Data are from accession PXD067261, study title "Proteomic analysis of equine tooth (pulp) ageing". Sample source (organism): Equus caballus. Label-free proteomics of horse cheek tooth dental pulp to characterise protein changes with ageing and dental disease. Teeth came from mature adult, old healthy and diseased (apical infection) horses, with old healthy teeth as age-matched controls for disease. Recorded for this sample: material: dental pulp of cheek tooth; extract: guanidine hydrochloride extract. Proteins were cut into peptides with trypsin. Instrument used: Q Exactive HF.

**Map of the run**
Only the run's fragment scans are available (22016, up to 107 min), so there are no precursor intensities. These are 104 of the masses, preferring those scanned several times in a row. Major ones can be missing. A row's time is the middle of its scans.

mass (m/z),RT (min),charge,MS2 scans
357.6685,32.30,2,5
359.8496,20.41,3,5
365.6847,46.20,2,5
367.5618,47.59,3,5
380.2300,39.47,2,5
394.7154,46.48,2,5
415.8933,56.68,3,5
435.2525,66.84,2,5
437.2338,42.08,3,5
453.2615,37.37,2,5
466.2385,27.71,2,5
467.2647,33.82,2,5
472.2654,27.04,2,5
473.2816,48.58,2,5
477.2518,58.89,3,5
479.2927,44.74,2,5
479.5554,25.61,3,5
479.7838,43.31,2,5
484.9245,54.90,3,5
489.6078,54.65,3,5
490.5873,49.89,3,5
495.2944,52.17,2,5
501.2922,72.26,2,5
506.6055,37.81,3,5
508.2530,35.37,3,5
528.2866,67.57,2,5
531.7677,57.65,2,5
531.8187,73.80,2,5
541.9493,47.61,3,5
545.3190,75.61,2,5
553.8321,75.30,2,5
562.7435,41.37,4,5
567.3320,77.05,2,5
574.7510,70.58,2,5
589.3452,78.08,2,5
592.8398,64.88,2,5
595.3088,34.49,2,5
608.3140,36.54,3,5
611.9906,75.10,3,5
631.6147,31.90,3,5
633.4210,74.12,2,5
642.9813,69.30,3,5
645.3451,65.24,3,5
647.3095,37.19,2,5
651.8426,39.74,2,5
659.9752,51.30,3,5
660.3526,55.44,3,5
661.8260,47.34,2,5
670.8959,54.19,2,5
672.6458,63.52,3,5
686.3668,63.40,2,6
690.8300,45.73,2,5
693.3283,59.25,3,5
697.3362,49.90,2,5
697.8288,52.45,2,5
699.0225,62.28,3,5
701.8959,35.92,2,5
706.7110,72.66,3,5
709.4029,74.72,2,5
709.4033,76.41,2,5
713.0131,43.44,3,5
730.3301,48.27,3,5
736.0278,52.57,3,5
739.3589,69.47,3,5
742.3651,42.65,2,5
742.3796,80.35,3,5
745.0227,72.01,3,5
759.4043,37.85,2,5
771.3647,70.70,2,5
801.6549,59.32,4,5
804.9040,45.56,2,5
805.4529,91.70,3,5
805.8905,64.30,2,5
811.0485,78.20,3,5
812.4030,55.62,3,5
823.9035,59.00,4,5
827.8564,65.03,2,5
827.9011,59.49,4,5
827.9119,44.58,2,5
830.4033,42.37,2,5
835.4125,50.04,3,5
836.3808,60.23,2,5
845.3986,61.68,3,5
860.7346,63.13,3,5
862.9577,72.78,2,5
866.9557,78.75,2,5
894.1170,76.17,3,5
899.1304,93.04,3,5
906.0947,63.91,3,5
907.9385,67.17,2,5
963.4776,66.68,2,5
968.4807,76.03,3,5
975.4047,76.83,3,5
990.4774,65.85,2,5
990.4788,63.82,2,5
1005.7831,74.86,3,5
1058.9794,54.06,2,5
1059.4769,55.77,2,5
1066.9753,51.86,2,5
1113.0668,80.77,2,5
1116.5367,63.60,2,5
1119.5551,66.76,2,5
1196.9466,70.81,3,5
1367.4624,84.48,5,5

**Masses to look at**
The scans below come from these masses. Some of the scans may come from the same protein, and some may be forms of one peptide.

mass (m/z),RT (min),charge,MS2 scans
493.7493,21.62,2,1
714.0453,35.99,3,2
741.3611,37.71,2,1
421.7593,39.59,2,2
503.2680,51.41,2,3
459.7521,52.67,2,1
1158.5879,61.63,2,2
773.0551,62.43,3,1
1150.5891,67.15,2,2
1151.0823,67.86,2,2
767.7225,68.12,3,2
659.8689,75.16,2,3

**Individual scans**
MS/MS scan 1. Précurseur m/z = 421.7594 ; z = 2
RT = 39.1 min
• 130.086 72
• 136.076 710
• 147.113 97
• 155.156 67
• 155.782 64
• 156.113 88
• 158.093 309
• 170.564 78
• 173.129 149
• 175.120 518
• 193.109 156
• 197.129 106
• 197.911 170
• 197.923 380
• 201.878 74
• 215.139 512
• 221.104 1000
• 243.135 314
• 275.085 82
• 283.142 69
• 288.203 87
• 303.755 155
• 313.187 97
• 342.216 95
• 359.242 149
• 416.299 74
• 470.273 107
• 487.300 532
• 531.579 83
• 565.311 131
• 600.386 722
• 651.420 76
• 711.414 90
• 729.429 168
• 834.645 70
Suggested sequence: LEIQALR (secure, 99%)
Explained peaks: y(1)-NH3 = 158.093; y(1) = 175.120; a(2) = 215.139; b(2) = 243.135; y(2) = 288.203; int. IQA = 313.187; y(3)-NH3 = 342.216; y(3) = 359.242; y(4)-NH3 = 470.273; y(4) = 487.300; y(5) = 600.386; y(6)-H2O = 711.414; y(6) = 729.429

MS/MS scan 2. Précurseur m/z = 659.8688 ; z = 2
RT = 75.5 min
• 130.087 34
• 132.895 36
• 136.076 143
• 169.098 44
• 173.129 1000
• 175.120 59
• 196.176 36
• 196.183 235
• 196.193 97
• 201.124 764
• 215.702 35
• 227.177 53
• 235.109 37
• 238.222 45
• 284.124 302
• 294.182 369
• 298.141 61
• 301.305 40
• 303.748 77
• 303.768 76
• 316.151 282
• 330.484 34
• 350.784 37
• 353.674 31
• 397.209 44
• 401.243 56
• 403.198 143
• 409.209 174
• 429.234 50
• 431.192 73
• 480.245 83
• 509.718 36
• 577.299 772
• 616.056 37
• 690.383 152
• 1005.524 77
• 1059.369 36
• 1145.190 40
Suggested sequence: SLLSDLLPADFK (secure, 99%)
Explained peaks: y(1)-NH3 = 130.087; int. PA = 169.098; a(2) = 173.129; b(2) = 201.124; int. LL = 227.177; int. PAD = 284.124; y(2) = 294.182; int. LSD-H2O = 298.141; int. LSD = 316.151; int. LPAD = 397.209; b(4) = 401.243; y(3) = 409.209; int. LLSD = 429.234; int. PADF = 431.192; y(4) = 480.245; y(5) = 577.299; y(6) = 690.383; y(9) = 1005.524

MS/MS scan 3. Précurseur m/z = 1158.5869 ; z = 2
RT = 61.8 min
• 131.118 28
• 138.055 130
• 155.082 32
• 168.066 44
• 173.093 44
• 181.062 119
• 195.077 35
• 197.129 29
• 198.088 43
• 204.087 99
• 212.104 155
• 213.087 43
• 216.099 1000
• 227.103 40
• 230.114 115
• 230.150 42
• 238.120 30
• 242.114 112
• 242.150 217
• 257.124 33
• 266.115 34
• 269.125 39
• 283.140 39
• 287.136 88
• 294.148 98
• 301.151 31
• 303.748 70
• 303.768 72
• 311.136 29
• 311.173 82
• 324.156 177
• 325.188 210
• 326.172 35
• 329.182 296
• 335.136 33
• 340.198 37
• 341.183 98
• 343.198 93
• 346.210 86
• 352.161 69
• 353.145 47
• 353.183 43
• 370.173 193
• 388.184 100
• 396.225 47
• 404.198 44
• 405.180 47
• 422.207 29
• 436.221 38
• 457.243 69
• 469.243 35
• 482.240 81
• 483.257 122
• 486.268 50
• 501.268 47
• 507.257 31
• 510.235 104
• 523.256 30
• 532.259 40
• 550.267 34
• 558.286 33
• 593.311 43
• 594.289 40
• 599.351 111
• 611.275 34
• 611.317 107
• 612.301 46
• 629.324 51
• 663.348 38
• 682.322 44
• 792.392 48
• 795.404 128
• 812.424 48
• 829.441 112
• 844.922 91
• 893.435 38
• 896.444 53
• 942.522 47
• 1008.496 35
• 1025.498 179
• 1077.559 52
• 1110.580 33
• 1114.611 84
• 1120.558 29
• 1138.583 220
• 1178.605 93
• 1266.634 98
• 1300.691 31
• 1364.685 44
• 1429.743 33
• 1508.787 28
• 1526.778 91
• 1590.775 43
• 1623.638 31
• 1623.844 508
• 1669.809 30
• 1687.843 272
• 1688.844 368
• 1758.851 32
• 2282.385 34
Suggested sequence: SQLQTAPPEWTALTEIQQM(+15.99)K (secure, 99%)
Explained peaks: b(2)-H2O = 198.088; b(2) = 216.099; y(2)-CH4SO = 230.150; int. QTA-H2O = 283.140; y(2) = 294.148; int. QTA = 301.151; b(3)-H2O = 311.173; int. PPE = 324.156; int. LQT-H2O = 325.188; b(3) = 329.182; int. LQT = 343.198; y(3)-H2O = 404.198; y(3)-NH3 = 405.180; y(3) = 422.207; b(4) = 457.243; y(4)-CH4SO = 486.268; int. PPEW = 510.235; y(4) = 550.267; b(5) = 558.286; y(5)-CH4SO = 599.351; b(6)-H2O = 611.317; b(6)-NH3 = 612.301; b(6) = 629.324; y(5) = 663.348; int. PPEWTA = 682.322; y(6) = 792.392; y(7)-CH4SO = 829.441; y(7) = 893.435; y(8)-CH4SO = 942.522; y(9) = 1077.559; y(10)-CH4SO = 1114.611; y(10) = 1178.605; y(11)-CH4SO = 1300.691; y(11) = 1364.685; y(13)-CH4SO = 1526.778; y(13) = 1590.775; y(14)-CH4SO = 1623.844; y(14)-H2O = 1669.809; y(14) = 1687.843; y(14) iso1 = 1688.844; y(15) = 1758.851

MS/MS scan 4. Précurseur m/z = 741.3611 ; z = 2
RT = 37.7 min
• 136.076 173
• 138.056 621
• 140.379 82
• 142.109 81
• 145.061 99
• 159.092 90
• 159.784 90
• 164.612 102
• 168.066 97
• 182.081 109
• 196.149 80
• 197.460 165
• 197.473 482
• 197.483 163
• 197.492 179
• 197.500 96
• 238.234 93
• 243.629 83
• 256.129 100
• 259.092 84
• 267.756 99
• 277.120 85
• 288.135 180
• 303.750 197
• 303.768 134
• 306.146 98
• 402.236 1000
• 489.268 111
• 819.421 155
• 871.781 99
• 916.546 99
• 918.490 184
Suggested sequence: GTFEEVSGSVSPGTK (probable, 90%)
Explained peaks: int. PGT = 256.129; b(3)-H2O = 288.135; b(3) = 306.146; y(4) = 402.236; y(5) = 489.268; y(9) = 819.421; y(10) = 918.490

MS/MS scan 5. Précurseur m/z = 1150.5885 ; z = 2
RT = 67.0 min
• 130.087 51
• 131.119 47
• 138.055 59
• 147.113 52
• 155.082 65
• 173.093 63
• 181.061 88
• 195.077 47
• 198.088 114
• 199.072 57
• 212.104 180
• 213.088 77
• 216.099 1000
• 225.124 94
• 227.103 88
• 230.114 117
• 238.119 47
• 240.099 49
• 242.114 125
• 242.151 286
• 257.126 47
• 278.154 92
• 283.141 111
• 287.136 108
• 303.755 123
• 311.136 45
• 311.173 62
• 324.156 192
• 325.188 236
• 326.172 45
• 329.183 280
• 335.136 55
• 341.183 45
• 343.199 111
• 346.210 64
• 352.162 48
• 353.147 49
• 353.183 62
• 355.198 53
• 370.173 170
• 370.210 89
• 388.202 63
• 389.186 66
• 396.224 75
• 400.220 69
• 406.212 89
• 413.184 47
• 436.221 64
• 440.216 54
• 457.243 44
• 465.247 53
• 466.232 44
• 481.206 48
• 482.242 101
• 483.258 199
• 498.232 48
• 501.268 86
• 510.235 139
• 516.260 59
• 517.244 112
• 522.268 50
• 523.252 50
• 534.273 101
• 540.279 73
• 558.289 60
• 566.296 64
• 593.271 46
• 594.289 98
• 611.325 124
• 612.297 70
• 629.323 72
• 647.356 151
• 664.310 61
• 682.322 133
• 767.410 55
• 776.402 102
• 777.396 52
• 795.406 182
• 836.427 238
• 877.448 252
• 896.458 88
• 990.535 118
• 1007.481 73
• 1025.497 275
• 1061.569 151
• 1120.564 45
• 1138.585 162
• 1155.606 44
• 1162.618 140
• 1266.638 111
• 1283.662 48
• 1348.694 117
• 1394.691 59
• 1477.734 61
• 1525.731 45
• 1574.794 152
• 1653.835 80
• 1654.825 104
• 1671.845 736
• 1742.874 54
Against scan 3, this peptide measures about 16.00 Da lighter. Shared peaks include that scan's b(2), b(3), b(4), b(5) and b(6). Shifted by that mass: scan 3's y(2) to 278.154, y(3) to 406.212, y(4) to 534.273, y(5) to 647.356, y(6) to 776.402.
Suggested sequence: SQLQTAPPEWTALTEIQQMK (secure, 99%)
Explained peaks: y(1)-NH3 = 130.087; y(1) = 147.113; int. TA-H2O = 155.082; int. TA = 173.093; b(2)-H2O = 198.088; b(2)-NH3 = 199.072; int. QT-H2O = 212.104; b(2) = 216.099; int. PE = 227.103; int. QT = 230.114; int. QL = 242.151; int. QQ = 257.126; y(2) = 278.154; b(3)-H2O = 311.173; int. PPE = 324.156; int. LQT-H2O = 325.188; b(3) = 329.183; int. LQT = 343.199; int. QLQ = 370.210; y(3)-H2O = 388.202; y(3)-NH3 = 389.186; y(3) = 406.212; int. PEW = 413.184; b(4)-NH3 = 440.216; b(4) = 457.243; int. PPEW = 510.235; y(4)-H2O = 516.260; y(4)-NH3 = 517.244; y(4) = 534.273; b(5)-H2O = 540.279; b(5) = 558.289; b(6)-NH3 = 612.297; b(6) = 629.323; y(5) = 647.356; int. PPEWTA = 682.322; y(6) = 776.402; y(14)++ = 836.427; y(7) = 877.448; y(8) = 990.535; y(9) = 1061.569; y(10) = 1162.618; y(11) = 1348.694; y(12) = 1477.734; y(13) = 1574.794; y(14)-NH3 = 1654.825; y(14) = 1671.845; y(15) = 1742.874

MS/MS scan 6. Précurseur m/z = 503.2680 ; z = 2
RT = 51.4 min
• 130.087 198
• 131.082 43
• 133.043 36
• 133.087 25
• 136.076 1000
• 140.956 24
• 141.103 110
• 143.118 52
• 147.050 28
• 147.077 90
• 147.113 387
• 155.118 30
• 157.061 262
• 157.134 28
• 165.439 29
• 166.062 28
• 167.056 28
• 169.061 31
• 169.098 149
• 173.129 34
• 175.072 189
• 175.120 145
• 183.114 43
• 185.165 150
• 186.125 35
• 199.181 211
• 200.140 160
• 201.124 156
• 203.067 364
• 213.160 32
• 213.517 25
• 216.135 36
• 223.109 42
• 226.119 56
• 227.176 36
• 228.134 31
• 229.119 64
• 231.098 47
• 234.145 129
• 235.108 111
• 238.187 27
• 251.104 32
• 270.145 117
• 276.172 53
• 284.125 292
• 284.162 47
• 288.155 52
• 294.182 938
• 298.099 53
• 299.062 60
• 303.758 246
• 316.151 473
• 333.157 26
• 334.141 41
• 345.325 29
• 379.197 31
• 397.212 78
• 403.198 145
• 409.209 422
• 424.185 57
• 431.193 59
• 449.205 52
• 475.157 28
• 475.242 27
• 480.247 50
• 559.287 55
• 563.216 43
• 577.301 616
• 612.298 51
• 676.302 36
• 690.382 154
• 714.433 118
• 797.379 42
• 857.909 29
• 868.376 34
Against scan 2, this peptide measures about 313.20 Da lighter. The peaks in common include that scan's y(2), y(3), y(4), y(5) and y(6).
Suggested sequence: SDLLPADFK (secure, 99%)
Explained peaks: y(1)-NH3 = 130.087; int. PA-CO = 141.103; y(1) = 147.113; int. PA = 169.098; a(2) = 175.072; int. LL-CO = 199.181; int. DL-CO = 201.124; b(2) = 203.067; int. LL = 227.176; int. DL = 229.119; y(2)-H2O = 276.172; int. PAD = 284.125; a(3) = 288.155; y(2) = 294.182; b(3) = 316.151; int. ADF = 334.141; int. LPAD = 397.212; y(3) = 409.209; int. PADF = 431.193; y(4) = 480.247; y(5)-H2O = 559.287; y(5) = 577.301; y(6) = 690.382

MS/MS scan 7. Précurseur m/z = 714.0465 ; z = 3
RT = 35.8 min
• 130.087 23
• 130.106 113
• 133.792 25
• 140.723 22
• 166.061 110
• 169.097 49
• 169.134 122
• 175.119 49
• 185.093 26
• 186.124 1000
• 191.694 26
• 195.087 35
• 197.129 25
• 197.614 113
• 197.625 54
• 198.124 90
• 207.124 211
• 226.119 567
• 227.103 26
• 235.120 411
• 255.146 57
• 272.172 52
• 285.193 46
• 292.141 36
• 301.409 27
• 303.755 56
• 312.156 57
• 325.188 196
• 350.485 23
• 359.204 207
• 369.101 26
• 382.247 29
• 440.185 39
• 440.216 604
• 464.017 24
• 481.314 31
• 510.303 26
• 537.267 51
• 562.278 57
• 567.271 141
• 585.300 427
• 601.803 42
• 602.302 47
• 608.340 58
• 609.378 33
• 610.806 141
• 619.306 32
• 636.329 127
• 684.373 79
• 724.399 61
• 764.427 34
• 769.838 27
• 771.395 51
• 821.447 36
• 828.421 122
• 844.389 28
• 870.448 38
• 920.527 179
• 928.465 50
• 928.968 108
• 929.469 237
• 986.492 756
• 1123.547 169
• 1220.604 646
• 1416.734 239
Suggested sequence: VGKPQVDPVPHGTGSVPESPR (secure, 99%)
Explained peaks: int. PV-CO = 169.134; y(1) = 175.119; int. SP = 185.093; int. GK = 186.124; int. HG = 195.087; int. PV = 197.129; int. PQ-CO = 198.124; int. PH-CO = 207.124; int. PQ = 226.119; int. PE = 227.103; int. PH = 235.120; y(2)-NH3 = 255.146; y(2) = 272.172; b(3) = 285.193; int. PHG = 292.141; int. VDP = 312.156; int. PQV = 325.188; y(3) = 359.204; b(4) = 382.247; int. PQVD = 440.216; b(5) = 510.303; int. PQVDP = 537.267; y(11)++ = 562.278; y(5) = 585.300; y(12)-H2O++ = 601.803; y(12)-H2O++ iso1 = 602.302; b(6) = 609.378; y(12)++ = 610.806; y(6) = 684.373; b(7) = 724.399; y(7) = 771.395; b(8) = 821.447; y(8) = 828.421; b(9) = 920.527; y(18)++ = 928.465; y(18)++ iso1 = 928.968; y(9) = 929.469; y(10) = 986.492; y(11) = 1123.547; y(12) = 1220.604; y(14) = 1416.734

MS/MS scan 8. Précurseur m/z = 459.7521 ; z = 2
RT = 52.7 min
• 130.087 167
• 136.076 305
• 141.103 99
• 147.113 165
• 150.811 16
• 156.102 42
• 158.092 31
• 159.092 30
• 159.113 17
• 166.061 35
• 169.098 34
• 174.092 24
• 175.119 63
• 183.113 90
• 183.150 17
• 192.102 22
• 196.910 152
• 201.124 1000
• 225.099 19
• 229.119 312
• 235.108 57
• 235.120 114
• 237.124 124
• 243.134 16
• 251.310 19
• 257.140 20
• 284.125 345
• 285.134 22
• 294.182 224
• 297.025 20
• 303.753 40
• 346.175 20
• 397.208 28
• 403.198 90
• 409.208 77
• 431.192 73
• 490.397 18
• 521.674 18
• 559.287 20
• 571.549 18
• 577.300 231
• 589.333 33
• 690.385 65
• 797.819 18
Relative to scan 6, this peptide measures about 87.03 Da lighter. Recurring here: that scan's y(1), y(2), y(3), y(5) and y(6). Shifted by that mass: that scan's b(3) to 229.119 (b(2) here).
Suggested sequence: DLLPADFK (secure, 98%)
Explained peaks: y(1)-NH3 = 130.087; int. PA-CO = 141.103; y(1) = 147.113; int. PA = 169.098; a(2) = 201.124; b(2) = 229.119; int. PAD = 284.125; y(2) = 294.182; int. LPAD = 397.208; y(3) = 409.208; int. PADF = 431.192; y(5)-H2O = 559.287; y(5) = 577.300; y(6) = 690.385

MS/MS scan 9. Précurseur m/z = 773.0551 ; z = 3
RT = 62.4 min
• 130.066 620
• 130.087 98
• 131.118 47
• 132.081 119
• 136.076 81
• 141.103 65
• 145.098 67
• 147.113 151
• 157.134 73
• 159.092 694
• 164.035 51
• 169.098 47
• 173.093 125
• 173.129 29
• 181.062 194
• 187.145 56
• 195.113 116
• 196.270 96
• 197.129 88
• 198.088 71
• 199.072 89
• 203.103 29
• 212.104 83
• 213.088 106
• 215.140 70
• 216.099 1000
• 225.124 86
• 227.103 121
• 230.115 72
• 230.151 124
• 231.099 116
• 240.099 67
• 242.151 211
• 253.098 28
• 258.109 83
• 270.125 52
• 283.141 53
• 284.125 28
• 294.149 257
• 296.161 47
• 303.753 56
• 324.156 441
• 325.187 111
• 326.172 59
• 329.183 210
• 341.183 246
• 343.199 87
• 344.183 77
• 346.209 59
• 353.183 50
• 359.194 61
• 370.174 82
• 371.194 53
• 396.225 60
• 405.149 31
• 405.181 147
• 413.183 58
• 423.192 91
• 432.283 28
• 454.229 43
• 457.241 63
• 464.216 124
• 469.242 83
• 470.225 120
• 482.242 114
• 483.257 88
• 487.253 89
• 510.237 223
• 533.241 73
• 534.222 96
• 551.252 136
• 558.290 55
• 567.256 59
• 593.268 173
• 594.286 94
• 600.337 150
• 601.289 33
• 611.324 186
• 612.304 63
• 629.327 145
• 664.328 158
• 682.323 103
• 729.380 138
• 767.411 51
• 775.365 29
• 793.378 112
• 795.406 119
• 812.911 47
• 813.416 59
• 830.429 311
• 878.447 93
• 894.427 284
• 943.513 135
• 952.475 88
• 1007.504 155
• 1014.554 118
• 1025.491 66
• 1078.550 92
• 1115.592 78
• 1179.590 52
Compared with scan 3, this peptide measures about 0.98 Da heavier. The peaks in common include that scan's b(2), b(3), b(4), b(5), b(6) and y(2). Moved by the same mass: that scan's y(3) to 423.192, y(4) to 551.252, y(6) to 793.378, y(7) to 894.427, y(9) to 1078.550.
Suggested sequence: SQLQTAPPEWTALTEIQQ(+0.98)M(+15.99)K (secure, 98%)
Explained peaks: y(1)-NH3 = 130.087; y(1) = 147.113; Imm-W = 159.092; b(2)-H2O = 198.088; b(2)-NH3 = 199.072; b(2) = 216.099; y(2)-CH4SO = 230.151; y(2) = 294.149; y(5)-NH3++ = 324.156; int. LQT-H2O = 325.187; int. LTE-H2O = 326.172; b(3) = 329.183; int. LQT = 343.199; int. LTE = 344.183; int. EIQ-H2O = 353.183; y(3)-CH4SO = 359.194; int. EIQ = 371.194; y(3)-H2O = 405.181; int. PEW = 413.183; y(3) = 423.192; b(4) = 457.241; y(4)-CH4SO = 487.253; int. PPEW = 510.237; y(4)-H2O = 533.241; y(4)-NH3 = 534.222; y(4) = 551.252; b(5) = 558.290; y(5)-CH4SO = 600.337; b(6)-NH3 = 612.304; b(6) = 629.327; int. PPEWTA = 682.323; y(6)-CH4SO = 729.380; y(6)-H2O = 775.365; y(6) = 793.378; y(7)-CH4SO = 830.429; y(7) = 894.427; y(8)-CH4SO = 943.513; b(9) = 952.475; y(8) = 1007.504; y(9)-CH4SO = 1014.554; y(9) = 1078.550; y(10)-CH4SO = 1115.592; y(10) = 1179.590

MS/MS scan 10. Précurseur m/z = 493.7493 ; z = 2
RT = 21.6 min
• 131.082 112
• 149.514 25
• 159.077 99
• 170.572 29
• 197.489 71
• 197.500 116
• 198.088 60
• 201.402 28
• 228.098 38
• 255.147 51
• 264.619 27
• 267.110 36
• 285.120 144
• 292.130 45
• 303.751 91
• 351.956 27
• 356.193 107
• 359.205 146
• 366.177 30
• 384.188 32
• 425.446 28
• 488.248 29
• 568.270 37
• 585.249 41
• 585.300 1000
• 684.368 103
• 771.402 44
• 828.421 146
Against scan 7, the neutral mass is about 1153.63 Da lighter. Recurring here: scan 7's y(3), y(5), y(6), y(7) and y(8).
Suggested sequence: GTGSVPESPR (secure, 99%)
Explained peaks: a(2) = 131.082; b(2) = 159.077; b(3)-H2O = 198.088; y(2)-NH3 = 255.147; b(4)-H2O = 285.120; y(3) = 359.205; b(5)-H2O = 384.188; y(4) = 488.248; y(5)-NH3 = 568.270; y(5) = 585.300; y(6) = 684.368; y(7) = 771.402; y(8) = 828.421

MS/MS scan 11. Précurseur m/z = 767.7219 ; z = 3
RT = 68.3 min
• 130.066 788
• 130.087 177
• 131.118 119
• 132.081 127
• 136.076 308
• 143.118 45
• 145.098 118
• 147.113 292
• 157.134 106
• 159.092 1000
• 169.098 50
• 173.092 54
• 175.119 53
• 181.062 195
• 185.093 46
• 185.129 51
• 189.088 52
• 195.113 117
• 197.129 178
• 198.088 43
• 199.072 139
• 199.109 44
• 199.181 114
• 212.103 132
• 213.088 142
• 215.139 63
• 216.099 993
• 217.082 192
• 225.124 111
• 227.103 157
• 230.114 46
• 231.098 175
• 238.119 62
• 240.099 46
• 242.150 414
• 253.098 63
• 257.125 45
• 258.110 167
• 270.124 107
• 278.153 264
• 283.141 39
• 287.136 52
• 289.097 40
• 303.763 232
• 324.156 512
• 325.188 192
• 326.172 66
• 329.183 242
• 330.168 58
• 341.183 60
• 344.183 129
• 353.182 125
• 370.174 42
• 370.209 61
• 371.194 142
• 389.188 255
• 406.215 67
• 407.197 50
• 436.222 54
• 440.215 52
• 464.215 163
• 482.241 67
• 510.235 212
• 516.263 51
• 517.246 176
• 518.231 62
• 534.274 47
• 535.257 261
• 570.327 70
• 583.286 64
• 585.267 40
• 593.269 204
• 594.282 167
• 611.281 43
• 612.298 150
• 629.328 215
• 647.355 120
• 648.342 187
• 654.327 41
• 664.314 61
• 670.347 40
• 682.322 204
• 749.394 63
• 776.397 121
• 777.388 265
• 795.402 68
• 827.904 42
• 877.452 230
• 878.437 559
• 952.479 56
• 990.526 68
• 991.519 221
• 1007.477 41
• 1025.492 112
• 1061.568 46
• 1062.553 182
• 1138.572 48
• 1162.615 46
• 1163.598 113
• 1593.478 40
Against scan 5, the neutral mass is about 0.98 Da heavier. Recurring here: that scan's b(2), b(3), b(6), y(1) and y(2). Shifted by that mass: scan 5's y(3) to 407.197, y(4) to 535.257, y(5) to 648.342, y(6) to 777.388, y(7) to 878.437.
Suggested sequence: SQLQTAPPEWTALTEIQQ(+0.98)MK (favoured, 75%) / SQLQTAPPEWTALTEIQ(+0.98)QMK (outside chance, 20%)
The site of the modification is ambiguous.
Explained peaks under the best match: y(1)-NH3 = 130.087; y(1) = 147.113; Imm-W = 159.092; b(2)-H2O = 198.088; b(2)-NH3 = 199.072; b(2) = 216.099; y(2) = 278.153; int. PPE = 324.156; int. LTE-H2O = 326.172; b(3) = 329.183; int. LTE = 344.183; int. EIQ-H2O = 353.182; int. QLQ = 370.209; int. EIQ = 371.194; y(3)-H2O = 389.188; y(3) = 407.197; b(4)-NH3 = 440.215; int. PPEW = 510.235; y(4)-H2O = 517.246; y(4)-NH3 = 518.231; y(4) = 535.257; int. PEWTA = 585.267; int. PPEWT = 611.281; b(6)-NH3 = 612.298; b(6) = 629.328; y(5) = 648.342; int. PPEWTA = 682.322; y(6) = 777.388; y(7) = 878.437; b(9) = 952.479; y(8) = 991.519; y(9) = 1062.553; y(10) = 1163.598

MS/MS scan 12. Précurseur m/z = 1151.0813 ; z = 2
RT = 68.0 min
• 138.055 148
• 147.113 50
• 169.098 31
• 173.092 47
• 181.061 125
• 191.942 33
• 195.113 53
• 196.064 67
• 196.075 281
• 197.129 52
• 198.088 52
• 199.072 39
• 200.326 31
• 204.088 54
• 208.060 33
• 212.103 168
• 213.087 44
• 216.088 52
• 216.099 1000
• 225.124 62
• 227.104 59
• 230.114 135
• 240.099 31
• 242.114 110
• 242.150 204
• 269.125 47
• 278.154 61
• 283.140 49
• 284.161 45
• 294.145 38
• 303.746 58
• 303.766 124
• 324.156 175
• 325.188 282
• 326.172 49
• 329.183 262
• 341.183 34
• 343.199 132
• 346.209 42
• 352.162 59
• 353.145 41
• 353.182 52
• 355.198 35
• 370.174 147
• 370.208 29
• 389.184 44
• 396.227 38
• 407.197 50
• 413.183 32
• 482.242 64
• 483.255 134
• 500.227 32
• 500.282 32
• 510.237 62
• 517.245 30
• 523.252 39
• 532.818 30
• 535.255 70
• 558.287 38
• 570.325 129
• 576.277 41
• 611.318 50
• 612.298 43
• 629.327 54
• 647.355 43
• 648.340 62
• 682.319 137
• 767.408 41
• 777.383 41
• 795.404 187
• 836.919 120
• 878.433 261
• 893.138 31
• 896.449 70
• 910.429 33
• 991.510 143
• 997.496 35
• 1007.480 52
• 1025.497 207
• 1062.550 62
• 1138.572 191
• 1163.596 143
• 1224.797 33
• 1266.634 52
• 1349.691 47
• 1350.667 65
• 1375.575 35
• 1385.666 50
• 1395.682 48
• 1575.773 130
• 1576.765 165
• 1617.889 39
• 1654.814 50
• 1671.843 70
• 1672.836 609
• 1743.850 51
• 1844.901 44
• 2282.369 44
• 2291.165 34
Against scan 5, the neutral mass is about 0.99 Da heavier. The peaks in common include that scan's b(2), b(3), b(5), b(6), y(1) and y(2). Shifted by that mass: that scan's y(3) to 407.197, y(4) to 535.255, y(5) to 648.340, y(6) to 777.383, y(7) to 878.433.
Suggested sequence: SQLQTAPPEWTALTEIQQ(+0.98)MK (probable, 95%)
Explained peaks: y(1) = 147.113; int. AP = 169.098; int. TA = 173.092; int. PP = 195.113; b(2)-H2O = 198.088; b(2)-NH3 = 199.072; int. QT-H2O = 212.103; b(2) = 216.099; int. PE = 227.104; int. QT = 230.114; int. QL = 242.150; y(2) = 278.154; int. PPE = 324.156; int. LQT-H2O = 325.188; b(3) = 329.183; int. LQT = 343.199; int. QLQ = 370.208; y(3)-H2O = 389.184; y(3) = 407.197; int. PEW = 413.183; int. PPEW = 510.237; y(4)-H2O = 517.245; y(4) = 535.255; b(5) = 558.287; b(6)-H2O = 611.318; b(6)-NH3 = 612.298; b(6) = 629.327; y(5) = 648.340; int. PPEWTA = 682.319; y(6) = 777.383; y(14)++ = 836.919; y(7) = 878.433; y(8) = 991.510; y(9) = 1062.550; b(10) = 1138.572; y(10) = 1163.596; y(11) = 1349.691; y(13) = 1575.773; y(13) iso1 = 1576.765; y(14)-H2O = 1654.814; y(14) = 1672.836; y(15) = 1743.850; y(16) = 1844.901

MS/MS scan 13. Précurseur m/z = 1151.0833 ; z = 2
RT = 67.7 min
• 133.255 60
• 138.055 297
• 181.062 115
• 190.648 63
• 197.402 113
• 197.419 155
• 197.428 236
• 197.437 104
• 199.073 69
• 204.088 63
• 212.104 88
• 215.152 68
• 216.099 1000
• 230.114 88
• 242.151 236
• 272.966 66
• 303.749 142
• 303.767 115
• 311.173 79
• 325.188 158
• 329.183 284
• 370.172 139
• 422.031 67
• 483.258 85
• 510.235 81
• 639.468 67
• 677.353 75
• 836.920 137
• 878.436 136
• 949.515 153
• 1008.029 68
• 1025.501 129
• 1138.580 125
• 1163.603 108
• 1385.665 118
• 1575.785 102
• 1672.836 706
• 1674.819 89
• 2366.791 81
Suggested sequence: SQLQTAPPEWTALTEIQ(+0.98)QMK (uncertain, 45%) / SQLQTAPPEWTALTEIQQ(+0.98)MK (uncertain, 40%) / none of these (outside chance, 15%)
The site of the modification is ambiguous.
Explained peaks under the best match: b(2)-NH3 = 199.073; int. QT-H2O = 212.104; b(2) = 216.099; int. QT = 230.114; int. QL = 242.151; b(3)-H2O = 311.173; b(3) = 329.183; int. PPEW = 510.235; y(14)++ = 836.920; y(7) = 878.436; y(10) = 1163.603; y(13) = 1575.785; y(14) = 1672.836

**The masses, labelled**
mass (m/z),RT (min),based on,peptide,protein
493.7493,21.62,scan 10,GTGSVPESPR,FGA
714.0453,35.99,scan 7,VGKPQVDPVPHGTGSVPESPR,FGA
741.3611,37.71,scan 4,GTFEEVSGSVSPGTK,FGA
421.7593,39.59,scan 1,LEIQALR,MYO1F
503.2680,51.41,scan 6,SDLLPADFK,FGA
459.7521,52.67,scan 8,DLLPADFK,FGA
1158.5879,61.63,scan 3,SQLQTAPPEWTALTEIQQM(+15.99)K,FGA
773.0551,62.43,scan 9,SQLQTAPPEWTALTEIQQ(+0.98)M(+15.99)K,FGA
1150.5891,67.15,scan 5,SQLQTAPPEWTALTEIQQMK,FGA
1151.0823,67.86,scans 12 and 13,SQLQTAPPEWTALTEIQQ(+0.98)MK,FGA
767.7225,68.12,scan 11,SQLQTAPPEWTALTEIQQ(+0.98)MK (site uncertain),FGA
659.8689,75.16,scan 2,SLLSDLLPADFK,FGA

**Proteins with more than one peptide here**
- Scans 2, 3, 4, 5, 6, 7, 8, 9, 10, 11, 12 and 13: 7 peptides of Fibrinogen alpha chain (FGA, A0A3Q2HTG2). These scans cover residues 224-255, 264-284 and 517-531 of its 733 residues.